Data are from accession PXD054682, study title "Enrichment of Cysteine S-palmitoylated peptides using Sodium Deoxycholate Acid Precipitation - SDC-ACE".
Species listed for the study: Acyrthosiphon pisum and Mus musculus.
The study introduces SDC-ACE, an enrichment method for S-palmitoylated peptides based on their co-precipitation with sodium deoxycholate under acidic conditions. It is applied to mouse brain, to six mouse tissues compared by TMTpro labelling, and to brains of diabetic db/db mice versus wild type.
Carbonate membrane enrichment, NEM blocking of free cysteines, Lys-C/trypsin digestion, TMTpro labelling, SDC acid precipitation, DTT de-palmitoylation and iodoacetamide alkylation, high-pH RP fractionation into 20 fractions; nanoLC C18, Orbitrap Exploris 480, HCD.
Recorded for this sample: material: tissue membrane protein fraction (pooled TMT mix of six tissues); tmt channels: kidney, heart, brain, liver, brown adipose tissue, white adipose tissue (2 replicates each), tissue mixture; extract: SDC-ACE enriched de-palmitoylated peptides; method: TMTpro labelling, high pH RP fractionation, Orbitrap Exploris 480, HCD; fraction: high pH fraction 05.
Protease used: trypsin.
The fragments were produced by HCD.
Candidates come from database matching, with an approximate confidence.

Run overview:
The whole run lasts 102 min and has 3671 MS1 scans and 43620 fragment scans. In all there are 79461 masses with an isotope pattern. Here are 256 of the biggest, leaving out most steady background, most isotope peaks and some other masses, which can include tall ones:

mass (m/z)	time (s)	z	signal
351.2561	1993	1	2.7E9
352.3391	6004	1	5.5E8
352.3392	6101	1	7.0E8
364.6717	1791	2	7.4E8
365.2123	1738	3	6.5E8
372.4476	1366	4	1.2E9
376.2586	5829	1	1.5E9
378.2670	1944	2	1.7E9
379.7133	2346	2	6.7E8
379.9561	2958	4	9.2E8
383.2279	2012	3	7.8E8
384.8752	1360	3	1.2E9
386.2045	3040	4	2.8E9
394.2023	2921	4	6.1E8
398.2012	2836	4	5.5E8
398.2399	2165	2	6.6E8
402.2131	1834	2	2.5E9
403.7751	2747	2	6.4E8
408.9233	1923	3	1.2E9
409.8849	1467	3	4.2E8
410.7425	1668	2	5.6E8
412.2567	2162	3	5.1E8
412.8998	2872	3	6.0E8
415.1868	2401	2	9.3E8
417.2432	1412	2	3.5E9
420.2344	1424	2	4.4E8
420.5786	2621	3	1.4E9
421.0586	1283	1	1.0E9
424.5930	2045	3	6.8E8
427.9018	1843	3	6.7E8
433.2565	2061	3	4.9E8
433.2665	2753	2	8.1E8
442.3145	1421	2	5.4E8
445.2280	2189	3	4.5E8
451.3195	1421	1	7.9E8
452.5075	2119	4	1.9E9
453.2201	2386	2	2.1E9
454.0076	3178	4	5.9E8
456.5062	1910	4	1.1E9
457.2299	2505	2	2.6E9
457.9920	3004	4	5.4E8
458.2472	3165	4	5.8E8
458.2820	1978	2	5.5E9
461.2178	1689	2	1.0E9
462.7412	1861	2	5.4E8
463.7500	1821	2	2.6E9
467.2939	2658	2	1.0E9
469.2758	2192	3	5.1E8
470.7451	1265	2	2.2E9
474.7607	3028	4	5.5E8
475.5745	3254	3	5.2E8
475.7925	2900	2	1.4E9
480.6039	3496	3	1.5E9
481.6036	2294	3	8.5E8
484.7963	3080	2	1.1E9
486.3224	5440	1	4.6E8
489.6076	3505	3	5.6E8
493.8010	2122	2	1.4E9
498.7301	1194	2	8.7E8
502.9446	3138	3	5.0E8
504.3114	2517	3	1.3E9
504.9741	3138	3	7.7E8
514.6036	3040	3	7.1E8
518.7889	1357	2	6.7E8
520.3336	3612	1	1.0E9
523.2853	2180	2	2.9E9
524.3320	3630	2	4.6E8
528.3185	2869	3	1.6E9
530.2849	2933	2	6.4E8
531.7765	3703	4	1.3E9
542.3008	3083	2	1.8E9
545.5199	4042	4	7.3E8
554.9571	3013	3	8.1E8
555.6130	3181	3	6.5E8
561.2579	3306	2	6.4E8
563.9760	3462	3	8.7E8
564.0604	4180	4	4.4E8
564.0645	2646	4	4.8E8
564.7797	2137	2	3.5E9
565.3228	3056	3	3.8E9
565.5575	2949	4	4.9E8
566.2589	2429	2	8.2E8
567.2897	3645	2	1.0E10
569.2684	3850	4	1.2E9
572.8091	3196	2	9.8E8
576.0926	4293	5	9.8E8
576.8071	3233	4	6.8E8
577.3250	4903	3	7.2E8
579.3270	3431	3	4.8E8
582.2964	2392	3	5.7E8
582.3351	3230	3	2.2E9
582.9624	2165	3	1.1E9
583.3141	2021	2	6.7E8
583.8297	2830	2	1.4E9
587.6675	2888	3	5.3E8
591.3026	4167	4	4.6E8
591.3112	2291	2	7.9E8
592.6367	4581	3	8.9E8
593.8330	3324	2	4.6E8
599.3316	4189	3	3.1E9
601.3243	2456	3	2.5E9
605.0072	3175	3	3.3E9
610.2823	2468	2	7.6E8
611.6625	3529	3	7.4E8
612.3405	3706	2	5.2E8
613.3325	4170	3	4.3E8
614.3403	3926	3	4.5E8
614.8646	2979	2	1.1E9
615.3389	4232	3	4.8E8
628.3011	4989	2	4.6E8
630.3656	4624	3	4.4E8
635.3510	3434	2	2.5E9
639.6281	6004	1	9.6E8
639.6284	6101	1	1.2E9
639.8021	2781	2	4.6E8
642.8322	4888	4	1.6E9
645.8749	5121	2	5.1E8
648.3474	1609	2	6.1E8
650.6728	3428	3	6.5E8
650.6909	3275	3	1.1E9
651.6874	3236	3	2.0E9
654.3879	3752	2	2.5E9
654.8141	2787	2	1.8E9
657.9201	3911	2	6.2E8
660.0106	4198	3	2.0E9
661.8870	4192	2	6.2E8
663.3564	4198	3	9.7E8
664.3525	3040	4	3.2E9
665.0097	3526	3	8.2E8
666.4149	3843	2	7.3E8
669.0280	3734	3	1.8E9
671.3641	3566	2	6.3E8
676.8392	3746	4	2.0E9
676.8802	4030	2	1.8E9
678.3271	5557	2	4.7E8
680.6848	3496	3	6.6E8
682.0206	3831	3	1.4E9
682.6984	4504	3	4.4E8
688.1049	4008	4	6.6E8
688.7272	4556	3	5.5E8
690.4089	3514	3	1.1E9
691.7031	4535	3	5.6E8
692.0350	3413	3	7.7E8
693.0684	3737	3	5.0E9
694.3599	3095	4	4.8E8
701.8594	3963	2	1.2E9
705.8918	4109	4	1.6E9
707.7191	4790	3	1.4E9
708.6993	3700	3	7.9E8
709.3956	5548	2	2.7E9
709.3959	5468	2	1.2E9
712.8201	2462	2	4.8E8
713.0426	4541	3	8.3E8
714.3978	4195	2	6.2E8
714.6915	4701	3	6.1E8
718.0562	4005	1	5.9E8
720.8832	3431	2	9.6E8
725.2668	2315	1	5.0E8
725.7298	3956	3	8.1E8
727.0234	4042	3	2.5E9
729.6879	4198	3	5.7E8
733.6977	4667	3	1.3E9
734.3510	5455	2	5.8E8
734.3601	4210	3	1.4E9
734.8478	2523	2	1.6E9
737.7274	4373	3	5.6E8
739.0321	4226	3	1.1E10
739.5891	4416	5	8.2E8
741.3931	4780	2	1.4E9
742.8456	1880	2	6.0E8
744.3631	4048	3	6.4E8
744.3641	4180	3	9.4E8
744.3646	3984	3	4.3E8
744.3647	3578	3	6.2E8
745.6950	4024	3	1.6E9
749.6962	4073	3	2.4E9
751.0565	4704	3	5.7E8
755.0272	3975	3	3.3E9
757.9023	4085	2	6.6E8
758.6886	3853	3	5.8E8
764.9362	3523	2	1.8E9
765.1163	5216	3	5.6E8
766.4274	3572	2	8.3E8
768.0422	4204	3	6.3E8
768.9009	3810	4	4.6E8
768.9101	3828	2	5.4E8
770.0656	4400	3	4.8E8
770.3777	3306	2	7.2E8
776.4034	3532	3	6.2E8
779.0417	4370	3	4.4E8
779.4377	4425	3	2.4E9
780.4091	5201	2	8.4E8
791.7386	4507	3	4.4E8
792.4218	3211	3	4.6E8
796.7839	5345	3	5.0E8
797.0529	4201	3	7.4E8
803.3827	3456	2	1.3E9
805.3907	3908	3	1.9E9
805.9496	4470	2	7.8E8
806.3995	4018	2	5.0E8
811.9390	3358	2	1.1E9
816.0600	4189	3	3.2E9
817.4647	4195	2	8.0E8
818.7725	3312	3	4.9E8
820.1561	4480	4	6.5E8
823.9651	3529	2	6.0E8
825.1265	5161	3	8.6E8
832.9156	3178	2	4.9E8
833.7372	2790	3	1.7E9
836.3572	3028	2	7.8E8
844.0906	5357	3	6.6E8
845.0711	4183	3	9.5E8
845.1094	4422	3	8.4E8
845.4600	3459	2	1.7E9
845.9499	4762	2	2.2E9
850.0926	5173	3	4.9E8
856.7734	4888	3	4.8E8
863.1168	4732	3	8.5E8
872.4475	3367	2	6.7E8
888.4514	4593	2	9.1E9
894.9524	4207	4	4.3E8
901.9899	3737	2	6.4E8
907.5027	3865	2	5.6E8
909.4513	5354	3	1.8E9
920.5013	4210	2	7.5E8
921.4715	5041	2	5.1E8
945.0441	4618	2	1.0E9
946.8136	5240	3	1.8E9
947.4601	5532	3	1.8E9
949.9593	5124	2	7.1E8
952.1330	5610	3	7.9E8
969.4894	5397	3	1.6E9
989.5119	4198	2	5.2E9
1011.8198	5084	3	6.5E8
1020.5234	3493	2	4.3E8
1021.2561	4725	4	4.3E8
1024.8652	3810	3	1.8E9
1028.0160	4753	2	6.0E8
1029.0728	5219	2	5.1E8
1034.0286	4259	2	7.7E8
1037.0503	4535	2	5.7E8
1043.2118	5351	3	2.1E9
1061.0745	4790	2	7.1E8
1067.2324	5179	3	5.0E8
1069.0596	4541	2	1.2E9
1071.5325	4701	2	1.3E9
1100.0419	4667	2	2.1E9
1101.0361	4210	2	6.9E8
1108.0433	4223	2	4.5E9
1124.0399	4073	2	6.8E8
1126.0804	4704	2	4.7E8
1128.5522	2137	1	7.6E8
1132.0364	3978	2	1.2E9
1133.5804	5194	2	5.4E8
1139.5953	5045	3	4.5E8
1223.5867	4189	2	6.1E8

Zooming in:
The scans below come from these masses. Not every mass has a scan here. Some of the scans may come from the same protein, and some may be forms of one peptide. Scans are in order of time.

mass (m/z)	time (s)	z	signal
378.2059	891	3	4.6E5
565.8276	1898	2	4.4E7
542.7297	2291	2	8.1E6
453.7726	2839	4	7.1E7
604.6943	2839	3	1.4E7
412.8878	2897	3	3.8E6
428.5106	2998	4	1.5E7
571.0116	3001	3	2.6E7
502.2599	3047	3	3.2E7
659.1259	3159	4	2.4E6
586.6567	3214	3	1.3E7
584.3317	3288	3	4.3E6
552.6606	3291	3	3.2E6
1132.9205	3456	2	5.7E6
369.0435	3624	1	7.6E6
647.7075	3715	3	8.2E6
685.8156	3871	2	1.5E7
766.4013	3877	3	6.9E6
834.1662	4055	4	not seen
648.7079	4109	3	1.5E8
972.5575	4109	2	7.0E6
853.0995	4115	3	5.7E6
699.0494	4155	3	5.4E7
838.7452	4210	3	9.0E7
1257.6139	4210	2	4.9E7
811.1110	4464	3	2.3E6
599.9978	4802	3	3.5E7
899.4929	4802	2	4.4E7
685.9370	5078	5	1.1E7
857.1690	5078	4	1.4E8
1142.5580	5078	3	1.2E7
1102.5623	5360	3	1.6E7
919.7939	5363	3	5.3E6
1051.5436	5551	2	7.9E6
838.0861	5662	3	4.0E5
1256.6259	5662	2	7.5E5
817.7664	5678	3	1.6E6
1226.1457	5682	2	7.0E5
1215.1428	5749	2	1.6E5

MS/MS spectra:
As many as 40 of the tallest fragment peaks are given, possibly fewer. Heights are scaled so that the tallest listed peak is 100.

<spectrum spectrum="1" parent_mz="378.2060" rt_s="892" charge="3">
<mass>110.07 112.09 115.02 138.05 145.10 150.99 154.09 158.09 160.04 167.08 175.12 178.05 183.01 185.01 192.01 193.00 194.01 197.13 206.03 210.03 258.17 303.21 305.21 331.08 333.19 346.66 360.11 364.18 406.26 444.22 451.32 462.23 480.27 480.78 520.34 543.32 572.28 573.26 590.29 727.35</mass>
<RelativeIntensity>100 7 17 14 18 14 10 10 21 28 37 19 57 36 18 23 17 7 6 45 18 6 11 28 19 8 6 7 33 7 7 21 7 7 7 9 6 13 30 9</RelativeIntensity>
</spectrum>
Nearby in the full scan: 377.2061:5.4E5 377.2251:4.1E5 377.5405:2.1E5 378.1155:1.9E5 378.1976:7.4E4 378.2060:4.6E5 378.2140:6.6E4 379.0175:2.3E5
Best match: [TMTpro]-THQEASR
Certainty: confident, 99%
From: Synaptotagmin-like protein 5 (Sytl5, Q80T23)
Marked peaks:
110.07,imm(H)
112.09,imm(R-NH3)
158.09,y1-NH3
175.12,y1
305.21,intact tag
333.19,y3
364.18,y6++
406.26,b1
444.22,y4-H2O
462.23,y4
543.32,b2
572.28,y5-H2O
573.26,y5-NH3
590.29,y5
727.35,y6

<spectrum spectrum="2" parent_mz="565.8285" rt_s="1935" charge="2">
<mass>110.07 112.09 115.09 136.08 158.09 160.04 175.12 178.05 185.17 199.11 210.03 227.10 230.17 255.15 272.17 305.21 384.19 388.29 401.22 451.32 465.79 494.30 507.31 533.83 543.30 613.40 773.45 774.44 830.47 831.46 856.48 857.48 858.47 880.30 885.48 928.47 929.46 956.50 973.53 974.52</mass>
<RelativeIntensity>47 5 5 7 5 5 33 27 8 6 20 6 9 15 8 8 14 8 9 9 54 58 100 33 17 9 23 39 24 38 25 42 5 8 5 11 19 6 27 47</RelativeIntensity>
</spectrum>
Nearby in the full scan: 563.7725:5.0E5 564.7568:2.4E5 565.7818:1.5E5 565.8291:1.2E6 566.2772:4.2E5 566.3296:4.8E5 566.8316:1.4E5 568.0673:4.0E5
Best match: no peptide assigned

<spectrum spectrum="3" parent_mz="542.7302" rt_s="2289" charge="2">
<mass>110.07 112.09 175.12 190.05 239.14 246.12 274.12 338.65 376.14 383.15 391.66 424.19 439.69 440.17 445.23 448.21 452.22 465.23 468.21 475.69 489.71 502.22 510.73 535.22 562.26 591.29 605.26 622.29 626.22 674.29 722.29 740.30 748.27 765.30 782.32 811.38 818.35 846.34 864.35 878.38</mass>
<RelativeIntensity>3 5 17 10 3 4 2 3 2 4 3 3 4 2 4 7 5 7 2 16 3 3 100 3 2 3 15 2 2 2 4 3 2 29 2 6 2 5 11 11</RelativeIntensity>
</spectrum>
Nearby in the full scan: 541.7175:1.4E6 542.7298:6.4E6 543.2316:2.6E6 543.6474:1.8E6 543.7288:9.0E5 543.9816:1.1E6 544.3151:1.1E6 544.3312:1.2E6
Best match: [Acetyl]-M[Oxidation]LC[Carbamidomethyl]C[Carbamidomethyl]MRR
Certainty: confident, 99%
From: Neuromodulin (Gap43, P06837)
Marked peaks:
112.09,imm(R-NH3)
175.12,y1
190.05,b1
239.14,b2-CH4SO
383.15,y5-NH3++
391.66,y5++
439.69,y6-NH3++
445.23,y3-NH3
448.21,y6++
510.73,p-CH4SO++
605.26,y4-NH3
622.29,y4
765.30,y5-NH3
782.32,y5
846.34,b6-CH4SO
878.38,y6-NH3

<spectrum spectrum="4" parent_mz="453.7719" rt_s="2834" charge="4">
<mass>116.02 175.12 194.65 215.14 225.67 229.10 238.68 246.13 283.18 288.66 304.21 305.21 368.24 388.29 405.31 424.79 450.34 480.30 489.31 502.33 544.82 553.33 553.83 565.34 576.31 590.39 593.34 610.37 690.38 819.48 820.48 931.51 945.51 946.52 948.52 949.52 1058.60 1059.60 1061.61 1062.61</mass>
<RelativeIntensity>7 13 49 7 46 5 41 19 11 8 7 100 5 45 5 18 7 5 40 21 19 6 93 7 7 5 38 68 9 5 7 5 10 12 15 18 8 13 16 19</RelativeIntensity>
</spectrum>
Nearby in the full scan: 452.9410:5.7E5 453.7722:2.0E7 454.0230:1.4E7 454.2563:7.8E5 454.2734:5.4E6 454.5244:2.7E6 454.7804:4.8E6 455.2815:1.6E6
Best match: K[TMTpro]C[Carbamidomethyl]LEELQK[TMTpro]R
Certainty: confident, 99%
From: Proteasome subunit beta type-2 (Psmb2, Q9R1P3)
Marked peaks:
175.12,y1
288.66,b2-NH3++
304.21,y2++
305.21,intact tag
368.24,y3++
405.31,a1
424.79,y4++
480.30,y5-H2O++
489.31,y5++
544.82,y6-H2O++
553.83,y6++
565.34,a2
576.31,b2-NH3
590.39,y2-NH3
593.34,b2
610.37,y7++
690.38,y8++
819.48,b8++

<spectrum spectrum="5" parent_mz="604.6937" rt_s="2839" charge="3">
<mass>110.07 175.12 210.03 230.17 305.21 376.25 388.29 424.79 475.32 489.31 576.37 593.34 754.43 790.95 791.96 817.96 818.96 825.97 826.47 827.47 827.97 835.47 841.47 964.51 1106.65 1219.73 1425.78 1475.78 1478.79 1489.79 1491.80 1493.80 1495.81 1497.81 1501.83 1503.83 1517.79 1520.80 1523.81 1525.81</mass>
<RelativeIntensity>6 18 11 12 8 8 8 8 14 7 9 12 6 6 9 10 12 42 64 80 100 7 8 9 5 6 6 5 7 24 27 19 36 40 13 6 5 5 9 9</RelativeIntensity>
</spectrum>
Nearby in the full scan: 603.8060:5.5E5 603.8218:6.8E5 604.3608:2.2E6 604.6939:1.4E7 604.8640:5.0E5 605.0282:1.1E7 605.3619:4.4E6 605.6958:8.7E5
The same neutral mass as scan 4, in a different charge state and at about the same time. Recurring here: scan 4's b2, y1, y4++ and y5++.
Best match: K[TMTpro]C[Carbamidomethyl]LEELQK[TMTpro]R
Certainty: probable, 90%
From: Proteasome subunit beta type-2 (Psmb2, Q9R1P3)
Marked peaks:
175.12,y1
305.21,intact tag
424.79,y4++
489.31,y5++
593.34,b2
835.47,b4
964.51,b5
1106.65,y6
1219.73,y7

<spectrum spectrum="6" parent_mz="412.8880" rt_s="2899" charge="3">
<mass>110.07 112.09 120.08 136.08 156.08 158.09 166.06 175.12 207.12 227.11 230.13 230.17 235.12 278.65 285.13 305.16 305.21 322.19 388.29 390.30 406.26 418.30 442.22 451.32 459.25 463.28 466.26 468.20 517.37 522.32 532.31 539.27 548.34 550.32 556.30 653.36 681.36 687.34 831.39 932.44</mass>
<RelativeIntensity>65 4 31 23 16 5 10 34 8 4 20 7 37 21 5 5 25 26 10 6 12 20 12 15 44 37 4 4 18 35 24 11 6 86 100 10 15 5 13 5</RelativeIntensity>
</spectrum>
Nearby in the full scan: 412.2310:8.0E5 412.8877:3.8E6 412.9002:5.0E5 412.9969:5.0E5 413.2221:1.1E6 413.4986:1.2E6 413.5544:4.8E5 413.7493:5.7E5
Best match: [TMTpro]-TGSMPHFR
Certainty: confident, 99%
From: Chondroitin sulfate proteoglycan 4 (Cspg4, Q8VHY0)
Marked peaks:
110.07,imm(H)
112.09,imm(R-NH3)
120.08,imm(F)
158.09,y1-NH3
175.12,y1
207.12,PH-CO internal
230.13,y3++
235.12,PH internal
278.65,y4++
285.13,HF internal
305.16,y2-NH3
305.21,intact tag
322.19,y2
406.26,b1
442.22,y3-NH3
459.25,y3
463.28,b2
522.32,a3
532.31,b3-H2O
539.27,y4-NH3
550.32,b3
556.30,y4
653.36,a4
681.36,b4
687.34,y5
831.39,y7

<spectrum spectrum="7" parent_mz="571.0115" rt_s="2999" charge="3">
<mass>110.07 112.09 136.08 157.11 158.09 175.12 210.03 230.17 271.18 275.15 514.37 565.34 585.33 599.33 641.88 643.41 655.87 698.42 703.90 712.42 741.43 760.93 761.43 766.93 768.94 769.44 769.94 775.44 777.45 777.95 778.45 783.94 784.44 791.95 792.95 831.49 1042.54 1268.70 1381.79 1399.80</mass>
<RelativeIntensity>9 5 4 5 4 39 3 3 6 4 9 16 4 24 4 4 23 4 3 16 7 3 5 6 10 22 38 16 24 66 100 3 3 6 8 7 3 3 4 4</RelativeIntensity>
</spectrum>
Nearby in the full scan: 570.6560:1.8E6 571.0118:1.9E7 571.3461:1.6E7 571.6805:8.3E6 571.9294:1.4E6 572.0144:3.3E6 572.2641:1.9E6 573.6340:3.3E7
Best match: RYQK[TMTpro]STELLIR
Certainty: confident, 99%
From: Histone H3.3 (H3-3a, P84244) (or a close relative)
Marked peaks:
112.09,imm(R-NH3)
136.08,imm(Y)
157.11,y1-H2O
158.09,y1-NH3
175.12,y1
271.18,y2-NH3
514.37,y4
565.34,p-NH3+++
599.33,b7++
643.41,y5
655.87,b8++
703.90,b9-NH3++
712.42,b9++
831.49,y7

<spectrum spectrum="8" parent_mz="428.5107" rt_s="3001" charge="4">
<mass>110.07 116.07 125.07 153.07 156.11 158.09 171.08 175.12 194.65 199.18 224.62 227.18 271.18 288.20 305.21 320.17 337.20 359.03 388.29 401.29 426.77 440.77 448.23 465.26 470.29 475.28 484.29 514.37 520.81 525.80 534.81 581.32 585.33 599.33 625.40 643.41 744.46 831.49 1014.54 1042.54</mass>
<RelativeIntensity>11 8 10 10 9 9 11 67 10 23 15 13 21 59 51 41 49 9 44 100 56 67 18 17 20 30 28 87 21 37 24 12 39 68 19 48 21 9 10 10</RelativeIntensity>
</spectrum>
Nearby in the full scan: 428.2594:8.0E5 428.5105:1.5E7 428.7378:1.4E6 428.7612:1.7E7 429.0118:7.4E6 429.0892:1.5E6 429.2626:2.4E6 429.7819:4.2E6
The same neutral mass as scan 7, in a different charge state and at about the same time. Shared peaks include scan 7's b7++, y1, y4, y5 and y7.
Best match: RYQK[TMTpro]STELLIR
Certainty: confident, 99%
From: Histone H3.3 (H3-3a, P84244) (or a close relative)
Marked peaks:
158.09,y1-NH3
175.12,y1
199.18,LL-CO internal
224.62,b3++
227.18,LL internal
271.18,y2-NH3
288.20,y2
305.21,intact tag
320.17,b2
401.29,y3
440.77,b4++
448.23,b3
475.28,b9+++
484.29,b5++
514.37,y4
525.80,b6-H2O++
534.81,b6++
599.33,b7++
625.40,y5-H2O
643.41,y5
744.46,y6
831.49,y7

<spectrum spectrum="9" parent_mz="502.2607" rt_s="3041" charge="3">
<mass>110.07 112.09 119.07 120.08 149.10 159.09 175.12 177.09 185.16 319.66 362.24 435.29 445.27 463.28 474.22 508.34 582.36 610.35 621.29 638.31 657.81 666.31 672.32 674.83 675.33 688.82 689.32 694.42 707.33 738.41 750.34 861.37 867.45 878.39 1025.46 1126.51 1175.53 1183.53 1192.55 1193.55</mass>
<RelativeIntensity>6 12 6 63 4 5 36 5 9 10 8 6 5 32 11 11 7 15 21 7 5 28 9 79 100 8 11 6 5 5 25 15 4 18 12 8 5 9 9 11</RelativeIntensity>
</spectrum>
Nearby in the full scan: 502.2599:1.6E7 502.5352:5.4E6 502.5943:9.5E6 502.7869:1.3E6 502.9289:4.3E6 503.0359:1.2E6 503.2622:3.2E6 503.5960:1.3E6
Best match: [TMTpro]-GTFQEFC[Carbamidomethyl]RR
Certainty: confident, 99%
From: Sulfotransferase 4A1 (Sult4a1, P63046)
Marked peaks:
112.09,imm(R-NH3)
120.08,imm(F)
175.12,y1
319.66,y4++
362.24,b1
435.29,a2
445.27,b2-H2O
463.28,b2
474.22,y3-NH3
582.36,a3
610.35,b3
621.29,y4-NH3
738.41,b4
750.34,y5-NH3
867.45,b5
878.39,y6-NH3
1025.46,y7-NH3
1126.51,y8-NH3

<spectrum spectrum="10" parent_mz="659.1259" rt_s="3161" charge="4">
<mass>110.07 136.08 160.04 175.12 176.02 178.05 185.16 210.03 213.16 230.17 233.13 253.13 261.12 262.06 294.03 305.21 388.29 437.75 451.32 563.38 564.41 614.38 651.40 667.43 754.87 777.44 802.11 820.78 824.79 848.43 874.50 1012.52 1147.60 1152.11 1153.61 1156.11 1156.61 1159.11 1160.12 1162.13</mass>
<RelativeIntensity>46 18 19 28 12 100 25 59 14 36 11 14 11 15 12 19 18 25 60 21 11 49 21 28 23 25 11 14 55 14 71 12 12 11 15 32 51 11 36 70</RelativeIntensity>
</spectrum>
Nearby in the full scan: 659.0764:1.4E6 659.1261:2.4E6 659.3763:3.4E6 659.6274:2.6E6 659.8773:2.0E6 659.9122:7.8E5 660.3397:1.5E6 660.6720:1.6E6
Best match: [TMTpro]-TVC[Carbamidomethyl]SRVEEQDK[TMTpro]EIK[TMTpro]
Certainty: possible, 60%
From: Collagen alpha-1(XIV) chain (Col14a1, Q80X19), if the peptide is right
Marked peaks:
305.21,intact tag
451.32,y1
563.38,y4++
564.41,y2
754.87,b10++

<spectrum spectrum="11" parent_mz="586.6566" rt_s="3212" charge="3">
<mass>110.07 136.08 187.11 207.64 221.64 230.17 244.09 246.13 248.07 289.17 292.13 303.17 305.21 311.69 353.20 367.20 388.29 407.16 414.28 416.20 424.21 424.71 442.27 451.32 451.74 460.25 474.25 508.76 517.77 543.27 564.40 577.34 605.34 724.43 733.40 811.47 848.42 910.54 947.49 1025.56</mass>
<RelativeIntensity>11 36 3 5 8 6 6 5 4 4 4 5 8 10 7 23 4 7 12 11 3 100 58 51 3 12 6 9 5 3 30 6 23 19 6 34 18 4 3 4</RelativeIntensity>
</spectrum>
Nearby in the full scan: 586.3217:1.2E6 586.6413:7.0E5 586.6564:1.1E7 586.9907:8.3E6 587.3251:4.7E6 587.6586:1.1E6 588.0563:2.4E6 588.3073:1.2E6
Best match: [TMTpro]-HYQDVSC[Carbamidomethyl]LK[TMTpro]
Certainty: confident, 99%
From: WD repeat-containing protein 18 (Wdr18, Q4VBE8)
Marked peaks:
110.07,imm(H)
136.08,imm(Y)
187.11,VS internal
221.64,b1++
244.09,QD internal
248.07,SC[Carbamidomethyl] internal
292.13,YQ internal
303.17,b2++
305.21,intact tag
367.20,b3++
407.16,YQD internal
414.28,a1
416.20,b4-NH3++
424.71,b4++
442.27,b1
451.32,y1
474.25,b5++
508.76,b6-H2O++
517.77,b6++
564.40,y2
577.34,a2
605.34,b2
724.43,y3
733.40,b3
811.47,y4
848.42,b4
910.54,y5
947.49,b5
1025.56,y6

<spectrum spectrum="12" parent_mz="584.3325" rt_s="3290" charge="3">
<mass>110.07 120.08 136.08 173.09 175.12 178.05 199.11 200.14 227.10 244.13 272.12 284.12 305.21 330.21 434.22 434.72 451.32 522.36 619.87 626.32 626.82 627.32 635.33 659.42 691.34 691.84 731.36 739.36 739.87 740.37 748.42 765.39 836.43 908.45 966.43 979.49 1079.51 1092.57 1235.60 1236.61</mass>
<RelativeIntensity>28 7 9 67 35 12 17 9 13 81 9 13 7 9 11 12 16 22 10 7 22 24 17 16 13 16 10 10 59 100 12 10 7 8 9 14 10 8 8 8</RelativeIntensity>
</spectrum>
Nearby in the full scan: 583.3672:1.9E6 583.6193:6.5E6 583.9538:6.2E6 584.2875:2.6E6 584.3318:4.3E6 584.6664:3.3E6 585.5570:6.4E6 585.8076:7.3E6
Best match: [TMTpro]-DTNLC[Carbamidomethyl]AIHAK[TMTpro]
Certainty: confident, 99%
From: Histone H3.3 (H3-3a, P84244) (or a close relative)
Marked peaks:
110.07,imm(H)
305.21,intact tag
330.21,y3++
451.32,y1
522.36,y2
635.33,b3
659.42,y3
748.42,b4
908.45,b5
979.49,b6
1092.57,b7

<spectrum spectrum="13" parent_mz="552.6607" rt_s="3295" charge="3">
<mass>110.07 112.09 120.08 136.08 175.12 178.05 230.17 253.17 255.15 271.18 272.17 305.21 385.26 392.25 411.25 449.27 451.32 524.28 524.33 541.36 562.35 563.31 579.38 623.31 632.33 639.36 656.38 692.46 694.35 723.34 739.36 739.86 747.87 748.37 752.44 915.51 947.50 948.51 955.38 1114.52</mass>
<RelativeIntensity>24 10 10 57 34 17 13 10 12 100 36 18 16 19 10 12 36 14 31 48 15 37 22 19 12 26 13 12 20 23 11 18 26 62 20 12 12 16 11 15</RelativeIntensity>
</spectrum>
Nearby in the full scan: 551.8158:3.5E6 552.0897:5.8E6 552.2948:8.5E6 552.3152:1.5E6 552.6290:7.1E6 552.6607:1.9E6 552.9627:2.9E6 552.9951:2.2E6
Best match: K[TMTpro]C[Carbamidomethyl]LEELQK[TMTpro]
Certainty: possible, 55%
Other possibilities: [TMTpro]-KC[Carbamidomethyl]LEELQK[TMTpro], unlikely, 10%
The fragments leave the site open.
From: Proteasome subunit beta type-2 (Psmb2, Q9R1P3), if the peptide is right
Marked peaks for the leading candidate:
305.21,intact tag
451.32,y1
562.35,y2-NH3
579.38,y2
692.46,y3

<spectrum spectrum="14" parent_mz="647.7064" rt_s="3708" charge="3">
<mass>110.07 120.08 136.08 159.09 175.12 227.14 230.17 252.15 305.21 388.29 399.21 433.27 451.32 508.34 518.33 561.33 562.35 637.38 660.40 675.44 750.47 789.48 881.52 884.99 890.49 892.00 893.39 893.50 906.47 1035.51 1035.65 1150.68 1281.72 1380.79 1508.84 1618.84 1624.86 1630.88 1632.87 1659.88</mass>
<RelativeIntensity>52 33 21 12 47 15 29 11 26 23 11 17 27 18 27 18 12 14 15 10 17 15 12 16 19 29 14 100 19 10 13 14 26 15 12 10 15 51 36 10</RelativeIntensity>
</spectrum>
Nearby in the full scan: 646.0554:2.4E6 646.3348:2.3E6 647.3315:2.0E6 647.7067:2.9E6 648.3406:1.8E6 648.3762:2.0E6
Best match: [TMTpro]-QQVMDEVTK[TMTpro]VR
Certainty: confident, 99%
From: Mitochondrial calcium uniporter regulator 1 (Mcur1, Q9CXD6)
Marked peaks:
175.12,y1
305.21,intact tag
433.27,b1
518.33,y6++
561.33,b2
660.40,b3
906.47,b5
1035.51,b6
1035.65,y6
1150.68,y7
1281.72,y8
1380.79,y9
1508.84,y10

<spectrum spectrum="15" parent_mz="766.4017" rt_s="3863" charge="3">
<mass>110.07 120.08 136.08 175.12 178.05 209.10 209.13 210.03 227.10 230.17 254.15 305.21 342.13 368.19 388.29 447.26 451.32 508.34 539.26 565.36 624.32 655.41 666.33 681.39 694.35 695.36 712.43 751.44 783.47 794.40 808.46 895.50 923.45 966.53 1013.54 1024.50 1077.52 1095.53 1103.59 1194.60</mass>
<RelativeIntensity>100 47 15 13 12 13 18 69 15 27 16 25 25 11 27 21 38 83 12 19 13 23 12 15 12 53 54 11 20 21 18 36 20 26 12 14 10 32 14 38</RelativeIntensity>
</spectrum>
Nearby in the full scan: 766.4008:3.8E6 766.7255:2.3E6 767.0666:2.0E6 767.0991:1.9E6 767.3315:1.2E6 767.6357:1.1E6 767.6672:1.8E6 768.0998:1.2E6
Best match: [TMTpro]-EC[Carbamidomethyl]TVETAVHASGWNK[TMTpro]
Certainty: confident, 99%
From: Bcl-2-like protein 13 (Bcl2l13, P59017)
Marked peaks:
110.07,imm(H)
305.21,intact tag
451.32,y1
565.36,y2
666.33,b9++
751.44,y3
794.40,b4
808.46,y4
895.50,y5
923.45,b5
966.53,y6
1024.50,b6
1077.52,b7-H2O
1095.53,b7
1103.59,y7
1194.60,b8

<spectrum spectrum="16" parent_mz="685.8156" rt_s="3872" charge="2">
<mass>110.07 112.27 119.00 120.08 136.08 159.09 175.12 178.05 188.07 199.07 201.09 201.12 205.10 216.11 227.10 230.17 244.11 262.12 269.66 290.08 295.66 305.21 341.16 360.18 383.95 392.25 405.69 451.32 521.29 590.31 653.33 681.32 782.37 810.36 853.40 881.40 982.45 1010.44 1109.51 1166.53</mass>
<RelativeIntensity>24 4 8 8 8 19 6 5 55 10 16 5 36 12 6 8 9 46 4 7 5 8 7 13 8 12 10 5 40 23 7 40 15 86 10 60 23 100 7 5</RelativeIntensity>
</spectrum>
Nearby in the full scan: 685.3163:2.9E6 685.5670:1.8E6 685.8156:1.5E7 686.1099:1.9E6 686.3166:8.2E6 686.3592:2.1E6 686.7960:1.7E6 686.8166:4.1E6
Best match: [TMTpro]-SEC[Carbamidomethyl]EAEVGW
Certainty: confident, 99%
From: START domain-containing protein 10 (Stard10, Q9JMD3)
Marked peaks:
159.09,imm(W)
201.09,EA internal
205.10,y1
244.11,y2-H2O
262.12,y2
290.08,EC[Carbamidomethyl] internal
305.21,intact tag
392.25,b1
521.29,b2
653.33,a3
681.32,b3
782.37,a4
810.36,b4
853.40,a5
881.40,b5
982.45,a6
1010.44,b6
1109.51,b7
1166.53,b8

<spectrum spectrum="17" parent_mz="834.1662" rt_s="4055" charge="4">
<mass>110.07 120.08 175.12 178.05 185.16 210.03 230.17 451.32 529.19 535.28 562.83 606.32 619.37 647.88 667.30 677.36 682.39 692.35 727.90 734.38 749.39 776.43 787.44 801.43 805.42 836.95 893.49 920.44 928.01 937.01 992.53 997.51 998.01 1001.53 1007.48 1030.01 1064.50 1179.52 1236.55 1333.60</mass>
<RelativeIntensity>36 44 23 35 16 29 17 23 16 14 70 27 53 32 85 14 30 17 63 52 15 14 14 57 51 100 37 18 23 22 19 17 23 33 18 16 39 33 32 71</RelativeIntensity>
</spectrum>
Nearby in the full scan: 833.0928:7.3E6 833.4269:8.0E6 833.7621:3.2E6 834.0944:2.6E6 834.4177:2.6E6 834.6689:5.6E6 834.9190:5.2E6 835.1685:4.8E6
Best match: [TMTpro]-TNGDK[TMTpro]IGC[Carbamidomethyl]FALSEPGNGSDAGAASTTAR
Certainty: probable, 90%
From: Short-chain specific acyl-CoA dehydrogenase, mitochondrial (Acads, Q07417)
Marked peaks:
120.08,imm(F)
175.12,y1
535.28,y5
562.83,b5++
606.32,y6
619.37,b6++
647.88,b7++
677.36,y7
692.35,b4
727.90,b8++
734.38,y8
801.43,b9++
805.42,y9
836.95,b10++
893.49,b11++
920.44,y10
928.01,b12-H2O++
937.01,b12++
992.53,b13-H2O++
1001.53,b13++
1007.48,y11
1064.50,y12

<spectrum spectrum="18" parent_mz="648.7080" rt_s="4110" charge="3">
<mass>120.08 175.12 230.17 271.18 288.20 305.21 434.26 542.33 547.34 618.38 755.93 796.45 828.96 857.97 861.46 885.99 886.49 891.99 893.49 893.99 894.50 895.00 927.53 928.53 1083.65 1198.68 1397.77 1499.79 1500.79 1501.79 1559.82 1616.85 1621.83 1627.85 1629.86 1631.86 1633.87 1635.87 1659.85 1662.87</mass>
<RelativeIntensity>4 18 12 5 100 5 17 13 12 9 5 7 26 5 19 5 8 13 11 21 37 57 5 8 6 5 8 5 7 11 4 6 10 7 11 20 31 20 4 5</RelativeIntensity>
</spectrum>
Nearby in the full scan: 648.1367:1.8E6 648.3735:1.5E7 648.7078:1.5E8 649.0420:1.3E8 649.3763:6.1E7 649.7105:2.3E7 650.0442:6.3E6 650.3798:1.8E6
Best match: [TMTpro]-EIAQDFK[TMTpro]TDLR
Certainty: confident, 99%
From: Histone H3.3 (H3-3a, P84244) (or a close relative)
Marked peaks:
120.08,imm(F)
175.12,y1
271.18,y2-NH3
288.20,y2
305.21,intact tag
434.26,b1
542.33,y6++
547.34,b2
618.38,b3
755.93,y10++
796.45,DFK[TMTpro]T internal
828.96,b9++
861.46,b5
1083.65,y6
1198.68,y7
1397.77,y9

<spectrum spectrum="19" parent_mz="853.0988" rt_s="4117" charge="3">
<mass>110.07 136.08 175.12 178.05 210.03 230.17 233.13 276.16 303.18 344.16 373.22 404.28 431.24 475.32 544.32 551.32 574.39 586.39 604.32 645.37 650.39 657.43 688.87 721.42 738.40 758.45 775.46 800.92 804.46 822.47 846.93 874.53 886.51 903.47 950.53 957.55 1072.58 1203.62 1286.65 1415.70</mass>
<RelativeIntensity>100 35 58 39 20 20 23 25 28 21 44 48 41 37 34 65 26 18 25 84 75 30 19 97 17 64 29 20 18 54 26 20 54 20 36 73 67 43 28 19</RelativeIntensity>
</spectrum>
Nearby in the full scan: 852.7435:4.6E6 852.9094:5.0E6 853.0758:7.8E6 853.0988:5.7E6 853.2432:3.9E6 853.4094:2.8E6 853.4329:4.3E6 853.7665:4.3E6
Best match: [TMTpro]-VM[Oxidation]VATQQEM[Oxidation]MDAQLTLQQR
Certainty: probable, 95%
From: NADH dehydrogenase [ubiquinone] 1 beta subcomplex subunit 7 (Ndufb7, Q9CR61)
Marked peaks:
175.12,y1
303.18,y2
404.28,b1
431.24,y3
544.32,y4
551.32,b2
586.39,b3-CH4SO
645.37,y5
650.39,b3
657.43,b4-CH4SO
721.42,b4
758.45,y6
804.46,b5-H2O
822.47,b5
886.51,y7
950.53,b6
957.55,y8
1072.58,y9
1203.62,y10
1286.65,y11-CH4SO
1415.70,y12-CH4SO

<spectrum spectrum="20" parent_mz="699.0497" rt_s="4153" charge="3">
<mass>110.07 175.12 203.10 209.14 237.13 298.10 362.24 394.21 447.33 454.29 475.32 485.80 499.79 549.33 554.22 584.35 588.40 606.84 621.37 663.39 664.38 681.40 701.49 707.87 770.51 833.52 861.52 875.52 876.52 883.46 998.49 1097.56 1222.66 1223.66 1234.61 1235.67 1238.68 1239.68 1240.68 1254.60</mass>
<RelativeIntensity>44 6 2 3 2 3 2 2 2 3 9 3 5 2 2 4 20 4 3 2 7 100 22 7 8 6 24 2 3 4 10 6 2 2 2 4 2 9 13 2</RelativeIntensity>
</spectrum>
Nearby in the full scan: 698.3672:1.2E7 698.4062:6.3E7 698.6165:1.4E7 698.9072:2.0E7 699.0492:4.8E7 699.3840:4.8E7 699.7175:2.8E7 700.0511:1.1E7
Best match: [TMTpro]-GILLC[Carbamidomethyl]HVDSDPPAQLR
Certainty: confident, 99%
From: Sialoadhesin (Siglec1, Q62230)
Marked peaks:
110.07,imm(H)
175.12,y1
209.14,HV-CO internal
237.13,HV internal
298.10,C[Carbamidomethyl]H internal
362.24,b1
394.21,PPAQ internal
447.33,a2
475.32,b2
499.79,b6++
549.33,b7++
584.35,y5
588.40,b3
606.84,b8++
664.38,y6-NH3
681.40,y6
701.49,b4
707.87,b10++
833.52,a5
861.52,b5
883.46,y8
998.49,y9
1097.56,y10
1234.61,y11

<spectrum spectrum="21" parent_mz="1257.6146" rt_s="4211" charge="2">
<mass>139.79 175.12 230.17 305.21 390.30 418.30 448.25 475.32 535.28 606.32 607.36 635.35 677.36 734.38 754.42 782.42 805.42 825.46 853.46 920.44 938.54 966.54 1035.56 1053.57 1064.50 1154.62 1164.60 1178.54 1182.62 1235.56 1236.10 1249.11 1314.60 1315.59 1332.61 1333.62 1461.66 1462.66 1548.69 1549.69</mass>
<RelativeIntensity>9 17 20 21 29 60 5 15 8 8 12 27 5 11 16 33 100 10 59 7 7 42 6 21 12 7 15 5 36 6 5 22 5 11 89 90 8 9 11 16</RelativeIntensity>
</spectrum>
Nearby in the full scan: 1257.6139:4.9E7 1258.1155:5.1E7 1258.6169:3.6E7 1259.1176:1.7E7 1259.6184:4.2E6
Compared with scan 17, the neutral mass is about 819.42 Da lighter. Shared peaks include scan 17's y1, y5, y6, y7, y8, y9, y10 and y12.
Best match: [TMTpro]-IGC[Carbamidomethyl]FALSEPGNGSDAGAASTTAR
Certainty: confident, 99%
From: Short-chain specific acyl-CoA dehydrogenase, mitochondrial (Acads, Q07417)
Marked peaks:
175.12,y1
305.21,intact tag
390.30,a1
418.30,b1
448.25,y4
475.32,b2
535.28,y5
606.32,y6
607.36,a3
635.35,b3
677.36,y7
734.38,y8
754.42,a4
782.42,b4
805.42,y9
825.46,a5
853.46,b5
920.44,y10
938.54,a6
966.54,b6
1035.56,b7-H2O
1053.57,b7
1064.50,y12
1154.62,a8
1164.60,b8-H2O
1178.54,y13
1182.62,b8
1235.56,y14
1249.11,p-NH3++
1314.60,y15-H2O
1315.59,y15-NH3
1332.61,y15
1333.62,y15 M+1
1461.66,y16
1462.66,y16 M+1
1548.69,y17
1549.69,y17 M+1

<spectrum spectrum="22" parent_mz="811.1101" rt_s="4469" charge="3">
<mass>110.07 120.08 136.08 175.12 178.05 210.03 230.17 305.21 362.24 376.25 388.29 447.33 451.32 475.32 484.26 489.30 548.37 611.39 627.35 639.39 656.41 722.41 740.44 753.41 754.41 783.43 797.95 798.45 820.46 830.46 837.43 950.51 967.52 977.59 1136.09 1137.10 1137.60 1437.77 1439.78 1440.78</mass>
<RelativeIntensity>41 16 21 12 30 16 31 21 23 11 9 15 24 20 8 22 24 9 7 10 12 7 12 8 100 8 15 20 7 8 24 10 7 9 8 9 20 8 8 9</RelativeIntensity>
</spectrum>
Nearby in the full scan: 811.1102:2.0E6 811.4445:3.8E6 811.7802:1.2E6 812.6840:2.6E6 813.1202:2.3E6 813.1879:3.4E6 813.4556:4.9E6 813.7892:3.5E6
Best match: [TMTpro]-ASSTAN[Deamidated]LIFEDC[Carbamidomethyl]RIPK[TMTpro]
Certainty: probable, 90%
From: Short-chain specific acyl-CoA dehydrogenase, mitochondrial (Acads, Q07417)
Marked peaks:
120.08,imm(F)
305.21,intact tag
376.25,b1
451.32,y1
489.30,y5++
548.37,y2
722.41,b5
797.95,y10++
798.45,y10++ M+1
837.43,b6
950.51,b7
977.59,y5

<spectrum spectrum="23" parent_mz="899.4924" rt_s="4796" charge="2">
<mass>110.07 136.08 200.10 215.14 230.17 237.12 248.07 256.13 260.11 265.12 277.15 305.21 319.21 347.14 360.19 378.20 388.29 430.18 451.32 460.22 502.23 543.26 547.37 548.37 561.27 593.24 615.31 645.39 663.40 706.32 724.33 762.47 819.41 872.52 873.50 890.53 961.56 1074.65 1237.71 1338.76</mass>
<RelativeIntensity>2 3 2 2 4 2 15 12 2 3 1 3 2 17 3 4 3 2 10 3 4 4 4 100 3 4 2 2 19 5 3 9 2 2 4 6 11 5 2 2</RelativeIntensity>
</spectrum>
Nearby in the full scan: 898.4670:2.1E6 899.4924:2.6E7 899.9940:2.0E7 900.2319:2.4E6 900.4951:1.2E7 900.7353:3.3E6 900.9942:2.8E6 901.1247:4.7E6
Best match: SC[Carbamidomethyl]VITYLAQVDPK[TMTpro]
Certainty: confident, 99%
From: START domain-containing protein 10 (Stard10, Q9JMD3)
Marked peaks:
136.08,imm(Y)
200.10,AQ internal
215.14,IT internal
237.12,TY-CO internal
248.07,b2
260.11,C[Carbamidomethyl]V internal
265.12,TY internal
277.15,YL internal
305.21,intact tag
347.14,b3
360.19,ITY-H2O internal
378.20,ITY internal
451.32,y1
460.22,b4
543.26,b5-H2O
548.37,y2
561.27,b5
645.39,y3-H2O
663.40,y3
706.32,b6-H2O
724.33,b6
762.47,y4
819.41,b7-H2O
872.52,y5-H2O
873.50,y5-NH3
890.53,y5
961.56,y6
1074.65,y7
1237.71,y8
1338.76,y9

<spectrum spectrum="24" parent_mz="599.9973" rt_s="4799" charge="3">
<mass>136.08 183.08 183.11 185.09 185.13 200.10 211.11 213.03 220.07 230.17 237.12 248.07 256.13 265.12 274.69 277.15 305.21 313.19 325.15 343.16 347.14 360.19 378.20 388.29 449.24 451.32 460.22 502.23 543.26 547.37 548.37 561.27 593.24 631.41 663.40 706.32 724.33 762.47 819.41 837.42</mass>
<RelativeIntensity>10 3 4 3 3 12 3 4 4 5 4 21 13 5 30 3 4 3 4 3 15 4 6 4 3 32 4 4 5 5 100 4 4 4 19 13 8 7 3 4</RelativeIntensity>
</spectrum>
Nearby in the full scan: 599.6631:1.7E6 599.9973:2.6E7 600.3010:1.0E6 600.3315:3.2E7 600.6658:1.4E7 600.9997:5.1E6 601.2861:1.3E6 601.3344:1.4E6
The same neutral mass as scan 23, in a different charge state and at about the same time. Shared peaks include scan 23's b3, b4, b5, b6, y1, y2, y3 and y4.
Best match: SC[Carbamidomethyl]VITYLAQVDPK[TMTpro]
Certainty: confident, 99%
From: START domain-containing protein 10 (Stard10, Q9JMD3)
Marked peaks:
136.08,imm(Y)
185.13,LA internal
200.10,AQ internal
220.07,a2
237.12,TY-CO internal
248.07,b2
265.12,TY internal
274.69,y2++
277.15,YL internal
305.21,intact tag
313.19,LAQ internal
343.16,QVD internal
347.14,b3
360.19,ITY-H2O internal
378.20,ITY internal
449.24,TYLA internal
451.32,y1
460.22,b4
543.26,b5-H2O
548.37,y2
561.27,b5
663.40,y3
706.32,b6-H2O
724.33,b6
762.47,y4
819.41,b7-H2O
837.42,b7

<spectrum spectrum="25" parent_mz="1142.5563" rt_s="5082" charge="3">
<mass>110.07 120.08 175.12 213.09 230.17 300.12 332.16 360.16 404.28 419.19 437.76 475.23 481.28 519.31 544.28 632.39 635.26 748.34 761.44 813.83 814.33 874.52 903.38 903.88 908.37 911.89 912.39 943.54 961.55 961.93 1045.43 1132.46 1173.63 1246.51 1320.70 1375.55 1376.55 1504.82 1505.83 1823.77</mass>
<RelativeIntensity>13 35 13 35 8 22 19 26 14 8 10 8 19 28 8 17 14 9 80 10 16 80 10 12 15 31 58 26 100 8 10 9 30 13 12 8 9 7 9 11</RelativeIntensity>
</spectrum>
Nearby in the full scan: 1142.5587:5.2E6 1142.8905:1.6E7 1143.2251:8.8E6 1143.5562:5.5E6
Best match: [TMTpro]-VDLEISPDFLAVPVGGHENSHC[Carbamidomethyl]IC[Carbamidomethyl]GNER
Certainty: confident, 99%
From: Pregnancy zone protein (Pzp, Q61838)
Marked peaks:
110.07,imm(H)
120.08,imm(F)
175.12,y1
213.09,PD internal
300.12,SPD internal
360.16,PDF internal
404.28,b1
475.23,y4
519.31,b2
544.28,PDFLA internal
632.39,b3
635.26,y5
748.34,y6
761.44,b4
813.83,y14++
814.33,y14++ M+1
874.52,b5
903.38,y16-NH3++
903.88,y16-NH3++ M+1
908.37,y7
911.89,y16++
912.39,y16++ M+1
943.54,b6-H2O
961.55,b6
1045.43,y8
1132.46,y9
1173.63,b8
1246.51,y10
1320.70,b9
1375.55,y11
1376.55,y11 M+1
1504.82,b11
1505.83,b11 M+1

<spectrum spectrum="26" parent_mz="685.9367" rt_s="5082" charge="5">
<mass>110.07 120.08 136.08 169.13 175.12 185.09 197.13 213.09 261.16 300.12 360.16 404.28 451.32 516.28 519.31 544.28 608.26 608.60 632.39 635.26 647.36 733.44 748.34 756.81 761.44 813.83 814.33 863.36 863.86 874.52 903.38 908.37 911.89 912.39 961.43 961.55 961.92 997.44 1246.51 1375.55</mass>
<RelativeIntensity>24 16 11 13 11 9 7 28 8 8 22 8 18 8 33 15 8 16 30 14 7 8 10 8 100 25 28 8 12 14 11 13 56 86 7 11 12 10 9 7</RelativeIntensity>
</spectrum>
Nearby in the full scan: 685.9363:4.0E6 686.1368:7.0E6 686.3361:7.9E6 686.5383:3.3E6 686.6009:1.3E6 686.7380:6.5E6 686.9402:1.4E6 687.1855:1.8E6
The same neutral mass as scan 25, in a different charge state and at about the same time. Shared peaks include that scan's y1, y5, y6, y7, y10, y11, y14++ and y16++.
Best match: [TMTpro]-VDLEISPDFLAVPVGGHENSHC[Carbamidomethyl]IC[Carbamidomethyl]GNER
Certainty: confident, 99%
From: Pregnancy zone protein (Pzp, Q61838)
Marked peaks:
110.07,imm(H)
120.08,imm(F)
169.13,VP-CO internal
175.12,y1
185.09,SP internal
197.13,VP internal
213.09,PD internal
261.16,FL internal
300.12,SPD internal
360.16,PDF internal
404.28,b1
519.31,b2
544.28,PDFLA internal
608.26,y16+++
608.60,y16+++ M+1
632.39,b3
635.26,y5
733.44,a4
748.34,y6
756.81,y12++
761.44,b4
813.83,y14++
814.33,y14++ M+1
863.36,y15++
863.86,y15++ M+1
874.52,b5
903.38,y16-NH3++
908.37,y7
911.89,y16++
912.39,y16++ M+1
961.43,y17++
961.55,b6
961.92,y17++ M+1
1246.51,y10
1375.55,y11

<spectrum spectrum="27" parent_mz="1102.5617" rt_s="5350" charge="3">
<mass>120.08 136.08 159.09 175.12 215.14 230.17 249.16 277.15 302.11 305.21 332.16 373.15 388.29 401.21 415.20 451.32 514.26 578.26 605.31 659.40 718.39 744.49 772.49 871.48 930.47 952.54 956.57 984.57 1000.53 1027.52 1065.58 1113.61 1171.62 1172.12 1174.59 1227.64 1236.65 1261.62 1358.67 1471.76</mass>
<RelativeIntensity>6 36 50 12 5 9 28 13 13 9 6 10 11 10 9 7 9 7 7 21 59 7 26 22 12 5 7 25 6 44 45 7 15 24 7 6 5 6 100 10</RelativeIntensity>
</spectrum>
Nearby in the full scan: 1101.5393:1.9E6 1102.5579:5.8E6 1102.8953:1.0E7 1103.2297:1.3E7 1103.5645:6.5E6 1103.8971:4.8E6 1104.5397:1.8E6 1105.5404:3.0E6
Best match: YLWDASVEPDPEK[TMTpro]IPSFPPDLGFPER
Certainty: confident, 99%
From: NADH dehydrogenase [ubiquinone] 1 beta subcomplex subunit 7 (Ndufb7, Q9CR61)
Marked peaks:
120.08,imm(F)
136.08,imm(Y)
159.09,imm(W)
175.12,y1
249.16,a2
277.15,b2
302.11,WD internal
305.21,intact tag
332.16,PSF internal
373.15,WDA internal
401.21,y3
415.20,LWD internal
514.26,y9++
578.26,b4
605.31,y5
659.40,PEK[TMTpro] internal
718.39,y6
772.49,PEK[TMTpro]I internal
871.48,PDPEK[TMTpro] internal
930.47,y8
952.54,y14++
956.57,PEK[TMTpro]IPS internal
984.57,PDPEK[TMTpro]I internal
1027.52,y9
1065.58,y16++
1171.62,y18++
1172.12,y18++ M+1
1174.59,y10
1227.64,y19-NH3++
1261.62,y11
1358.67,y12
1471.76,y13

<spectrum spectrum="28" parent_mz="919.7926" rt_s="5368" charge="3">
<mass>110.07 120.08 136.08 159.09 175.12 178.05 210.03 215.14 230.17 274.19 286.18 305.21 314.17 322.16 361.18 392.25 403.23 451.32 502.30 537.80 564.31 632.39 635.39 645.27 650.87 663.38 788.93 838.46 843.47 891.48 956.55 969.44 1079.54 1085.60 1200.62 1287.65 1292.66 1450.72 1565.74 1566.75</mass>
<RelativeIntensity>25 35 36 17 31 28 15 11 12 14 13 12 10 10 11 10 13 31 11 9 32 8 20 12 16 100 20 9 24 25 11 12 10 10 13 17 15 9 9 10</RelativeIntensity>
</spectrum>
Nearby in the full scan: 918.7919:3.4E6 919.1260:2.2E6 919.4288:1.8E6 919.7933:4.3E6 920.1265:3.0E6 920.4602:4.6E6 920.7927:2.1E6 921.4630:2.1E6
Best match: [TMTpro]-AMGVPMMGLDYSDEINQVVEVR
Certainty: confident, 99%
From: Pregnancy zone protein (Pzp, Q61838)
Marked peaks:
136.08,imm(Y)
175.12,y1
274.19,y2
305.21,intact tag
403.23,y3
502.30,y4
564.31,b3
635.39,a4
645.27,PMMGLD internal
663.38,b4
843.47,y7
891.48,b6
956.55,y8
1079.54,b8
1085.60,y9
1200.62,y10
1287.65,y11
1450.72,y12
1565.74,y13
1566.75,y13 M+1

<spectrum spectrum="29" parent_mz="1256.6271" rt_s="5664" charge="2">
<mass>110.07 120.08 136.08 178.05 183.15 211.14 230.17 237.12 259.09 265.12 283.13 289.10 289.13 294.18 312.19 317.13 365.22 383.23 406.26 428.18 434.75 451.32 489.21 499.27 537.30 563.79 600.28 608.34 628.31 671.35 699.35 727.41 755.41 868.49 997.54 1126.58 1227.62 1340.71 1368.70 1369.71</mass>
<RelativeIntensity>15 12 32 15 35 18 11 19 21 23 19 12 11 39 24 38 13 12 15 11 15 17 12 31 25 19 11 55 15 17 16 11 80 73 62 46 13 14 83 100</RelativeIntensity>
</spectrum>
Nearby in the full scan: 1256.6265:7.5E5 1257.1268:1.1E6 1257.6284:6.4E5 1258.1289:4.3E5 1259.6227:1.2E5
Best match: [TMTpro]-TMAFLEEELPITAC[Carbamidomethyl]GVYTY
Certainty: confident, 99%
From: Pregnancy zone protein (Pzp, Q61838)
Marked peaks:
120.08,imm(F)
136.08,imm(Y)
183.15,LP-CO internal
211.14,LP internal
259.09,EE internal
265.12,y2-H2O
283.13,y2
289.10,AC[Carbamidomethyl]G internal
294.18,PIT-H2O internal
312.19,PIT internal
317.13,C[Carbamidomethyl]GV internal
383.23,PITA internal
406.26,b1
428.18,y3-H2O
537.30,b2
600.28,PITAC[Carbamidomethyl]G internal
608.34,b3
727.41,a4
755.41,b4
868.49,b5
997.54,b6
1126.58,b7
1340.71,a9
1368.70,b9
1369.71,b9 M+1

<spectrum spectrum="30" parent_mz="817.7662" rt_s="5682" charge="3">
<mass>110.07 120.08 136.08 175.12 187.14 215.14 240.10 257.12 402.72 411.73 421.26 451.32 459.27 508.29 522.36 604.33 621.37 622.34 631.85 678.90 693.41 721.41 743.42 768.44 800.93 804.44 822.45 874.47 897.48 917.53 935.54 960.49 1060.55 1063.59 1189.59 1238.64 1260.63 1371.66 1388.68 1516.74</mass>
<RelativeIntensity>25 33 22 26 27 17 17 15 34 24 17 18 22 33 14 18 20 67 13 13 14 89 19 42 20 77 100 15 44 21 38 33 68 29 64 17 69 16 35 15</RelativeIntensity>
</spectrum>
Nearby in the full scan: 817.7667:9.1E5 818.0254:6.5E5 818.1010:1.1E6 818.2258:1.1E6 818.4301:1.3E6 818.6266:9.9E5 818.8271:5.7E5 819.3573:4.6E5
Best match: [TMTpro]-ESTVTLQQAEYEFLSFVR
Certainty: confident, 99%
From: Oligoribonuclease, mitochondrial (Rexo2, Q9D8S4)
Marked peaks:
120.08,imm(F)
136.08,imm(Y)
175.12,y1
187.14,TL-CO internal
215.14,TL internal
257.12,QQ internal
421.26,y3
508.29,y4
604.33,b3-H2O
621.37,y5
622.34,b3
693.41,a4
721.41,b4
768.44,y6
804.44,b5-H2O
822.45,b5
897.48,y7
917.53,b6-H2O
935.54,b6
1060.55,y8
1063.59,b7
1189.59,y9
1260.63,y10
1371.66,y11-NH3
1388.68,y11
1516.74,y12

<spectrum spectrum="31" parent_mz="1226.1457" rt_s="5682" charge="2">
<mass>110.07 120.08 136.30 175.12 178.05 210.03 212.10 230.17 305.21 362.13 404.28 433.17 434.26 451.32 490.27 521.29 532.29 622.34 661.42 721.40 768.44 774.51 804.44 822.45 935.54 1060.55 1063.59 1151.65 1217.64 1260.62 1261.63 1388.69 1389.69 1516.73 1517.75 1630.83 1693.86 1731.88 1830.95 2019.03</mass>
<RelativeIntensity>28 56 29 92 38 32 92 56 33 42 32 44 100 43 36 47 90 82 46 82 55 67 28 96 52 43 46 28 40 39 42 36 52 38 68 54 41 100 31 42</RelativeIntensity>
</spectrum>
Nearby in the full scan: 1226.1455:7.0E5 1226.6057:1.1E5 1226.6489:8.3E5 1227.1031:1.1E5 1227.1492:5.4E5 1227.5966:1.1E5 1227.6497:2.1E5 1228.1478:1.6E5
Same neutral mass as scan 30, at another charge and at about the same time. The peaks in common include scan 30's b6, b7, y1, y6, y8, y10, y11 and y12.
Best match: [TMTpro]-ESTVTLQQAEYEFLSFVR
Certainty: confident, 99%
From: Oligoribonuclease, mitochondrial (Rexo2, Q9D8S4)
Marked peaks:
120.08,imm(F)
175.12,y1
305.21,intact tag
434.26,b1
521.29,b2
622.34,b3
721.40,b4
768.44,y6
804.44,b5-H2O
822.45,b5
935.54,b6
1060.55,y8
1063.59,b7
1217.64,p-NH3++
1260.62,y10
1261.63,y10 M+1
1388.69,y11
1389.69,y11 M+1
1516.73,y12
1517.75,y12 M+1

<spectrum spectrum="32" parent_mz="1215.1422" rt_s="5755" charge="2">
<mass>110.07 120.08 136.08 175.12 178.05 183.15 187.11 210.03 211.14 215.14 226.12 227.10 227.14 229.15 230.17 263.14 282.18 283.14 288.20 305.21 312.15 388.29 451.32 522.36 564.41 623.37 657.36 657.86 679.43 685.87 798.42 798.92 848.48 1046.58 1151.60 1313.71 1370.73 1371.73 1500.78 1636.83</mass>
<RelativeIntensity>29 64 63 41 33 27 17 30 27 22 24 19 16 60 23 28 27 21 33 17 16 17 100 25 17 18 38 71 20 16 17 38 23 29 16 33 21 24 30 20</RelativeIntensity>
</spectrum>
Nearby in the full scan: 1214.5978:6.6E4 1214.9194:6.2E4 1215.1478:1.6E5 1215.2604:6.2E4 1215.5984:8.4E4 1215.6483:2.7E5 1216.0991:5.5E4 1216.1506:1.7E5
Best match: no peptide assigned

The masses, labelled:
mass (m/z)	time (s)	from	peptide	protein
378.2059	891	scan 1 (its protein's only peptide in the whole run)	[TMTpro]-THQEASR	Sytl5 (rests on one peptide)
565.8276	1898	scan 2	unknown	-
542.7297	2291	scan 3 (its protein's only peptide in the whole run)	[Acetyl]-M[Oxidation]LC[Carbamidomethyl]C[Carbamidomethyl]MRR	Gap43 (rests on one peptide)
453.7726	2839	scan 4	K[TMTpro]C[Carbamidomethyl]LEELQK[TMTpro]R	Psmb2
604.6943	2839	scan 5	K[TMTpro]C[Carbamidomethyl]LEELQK[TMTpro]R	Psmb2
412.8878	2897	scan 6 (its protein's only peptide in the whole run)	[TMTpro]-TGSMPHFR	Cspg4 (rests on one peptide)
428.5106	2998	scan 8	RYQK[TMTpro]STELLIR	H3-3a (or a close relative)
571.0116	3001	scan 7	RYQK[TMTpro]STELLIR	H3-3a (or a close relative)
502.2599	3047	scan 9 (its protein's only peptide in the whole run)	[TMTpro]-GTFQEFC[Carbamidomethyl]RR	Sult4a1 (rests on one peptide)
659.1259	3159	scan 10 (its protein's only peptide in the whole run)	[TMTpro]-TVC[Carbamidomethyl]SRVEEQDK[TMTpro]EIK[TMTpro] (uncertain)	Col14a1, if the peptide is right (rests on one peptide)
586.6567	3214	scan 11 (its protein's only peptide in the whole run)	[TMTpro]-HYQDVSC[Carbamidomethyl]LK[TMTpro]	Wdr18 (rests on one peptide)
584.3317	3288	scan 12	[TMTpro]-DTNLC[Carbamidomethyl]AIHAK[TMTpro]	H3-3a (or a close relative)
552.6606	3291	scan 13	K[TMTpro]C[Carbamidomethyl]LEELQK[TMTpro] (uncertain)	Psmb2, if the peptide is right
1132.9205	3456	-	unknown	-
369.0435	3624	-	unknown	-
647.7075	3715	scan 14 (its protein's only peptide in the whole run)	[TMTpro]-QQVMDEVTK[TMTpro]VR	Mcur1 (rests on one peptide)
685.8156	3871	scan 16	[TMTpro]-SEC[Carbamidomethyl]EAEVGW	Stard10
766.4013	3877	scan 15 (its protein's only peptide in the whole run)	[TMTpro]-EC[Carbamidomethyl]TVETAVHASGWNK[TMTpro]	Bcl2l13 (rests on one peptide)
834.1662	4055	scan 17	[TMTpro]-TNGDK[TMTpro]IGC[Carbamidomethyl]FALSEPGNGSDAGAASTTAR	Acads
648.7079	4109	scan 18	[TMTpro]-EIAQDFK[TMTpro]TDLR	H3-3a (or a close relative)
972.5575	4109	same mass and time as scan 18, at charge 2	[TMTpro]-EIAQDFK[TMTpro]TDLR	H3-3a (or a close relative)
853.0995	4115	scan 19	[TMTpro]-VM[Oxidation]VATQQEM[Oxidation]MDAQLTLQQR	Ndufb7
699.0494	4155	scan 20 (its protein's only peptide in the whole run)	[TMTpro]-GILLC[Carbamidomethyl]HVDSDPPAQLR	Siglec1 (rests on one peptide)
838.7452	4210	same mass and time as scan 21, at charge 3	[TMTpro]-IGC[Carbamidomethyl]FALSEPGNGSDAGAASTTAR	Acads
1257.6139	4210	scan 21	[TMTpro]-IGC[Carbamidomethyl]FALSEPGNGSDAGAASTTAR	Acads
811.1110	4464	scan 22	[TMTpro]-ASSTAN[Deamidated]LIFEDC[Carbamidomethyl]RIPK[TMTpro]	Acads
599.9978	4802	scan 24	SC[Carbamidomethyl]VITYLAQVDPK[TMTpro]	Stard10
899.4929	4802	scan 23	SC[Carbamidomethyl]VITYLAQVDPK[TMTpro]	Stard10
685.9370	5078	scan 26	[TMTpro]-VDLEISPDFLAVPVGGHENSHC[Carbamidomethyl]IC[Carbamidomethyl]GNER	Pzp
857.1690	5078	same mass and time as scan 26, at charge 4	[TMTpro]-VDLEISPDFLAVPVGGHENSHC[Carbamidomethyl]IC[Carbamidomethyl]GNER	Pzp
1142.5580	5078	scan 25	[TMTpro]-VDLEISPDFLAVPVGGHENSHC[Carbamidomethyl]IC[Carbamidomethyl]GNER	Pzp
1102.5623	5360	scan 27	YLWDASVEPDPEK[TMTpro]IPSFPPDLGFPER	Ndufb7
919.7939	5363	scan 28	[TMTpro]-AMGVPMMGLDYSDEINQVVEVR	Pzp
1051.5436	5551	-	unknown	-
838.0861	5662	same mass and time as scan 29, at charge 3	[TMTpro]-TMAFLEEELPITAC[Carbamidomethyl]GVYTY	Pzp
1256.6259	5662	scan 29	[TMTpro]-TMAFLEEELPITAC[Carbamidomethyl]GVYTY	Pzp
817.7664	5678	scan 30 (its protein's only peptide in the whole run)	[TMTpro]-ESTVTLQQAEYEFLSFVR	Rexo2 (rests on one peptide)
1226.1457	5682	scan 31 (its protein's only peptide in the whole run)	[TMTpro]-ESTVTLQQAEYEFLSFVR	Rexo2 (rests on one peptide)
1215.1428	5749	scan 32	unknown	-

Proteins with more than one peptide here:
- Scans 7, 8, 12 and 18: 3 peptides of Histone H3.3 (H3-3a, P84244). These scans cover residues 54-64, 74-84 and 107-116 of its 136 residues. Each could also come from a close relative.
- Scans 16, 23 and 24: 2 peptides of START domain-containing protein 10 (Stard10, Q9JMD3). These scans cover residues 35-43 and 180-192 of its 291 residues.
- Scans 17, 21 and 22: 3 peptides of Short-chain specific acyl-CoA dehydrogenase, mitochondrial (Acads, Q07417). These scans cover residues 144-171 and 235-250 of its 412 residues.
- Scans 19 and 27: 2 peptides of NADH dehydrogenase [ubiquinone] 1 beta subcomplex subunit 7 (Ndufb7, Q9CR61). These scans cover residues 9-34 and 38-56 of its 137 residues.
- Scans 25, 26, 28 and 29: 3 peptides of Pregnancy zone protein (Pzp, Q61838). These scans cover residues 236-254, 719-740 and 838-865 of its 1495 residues.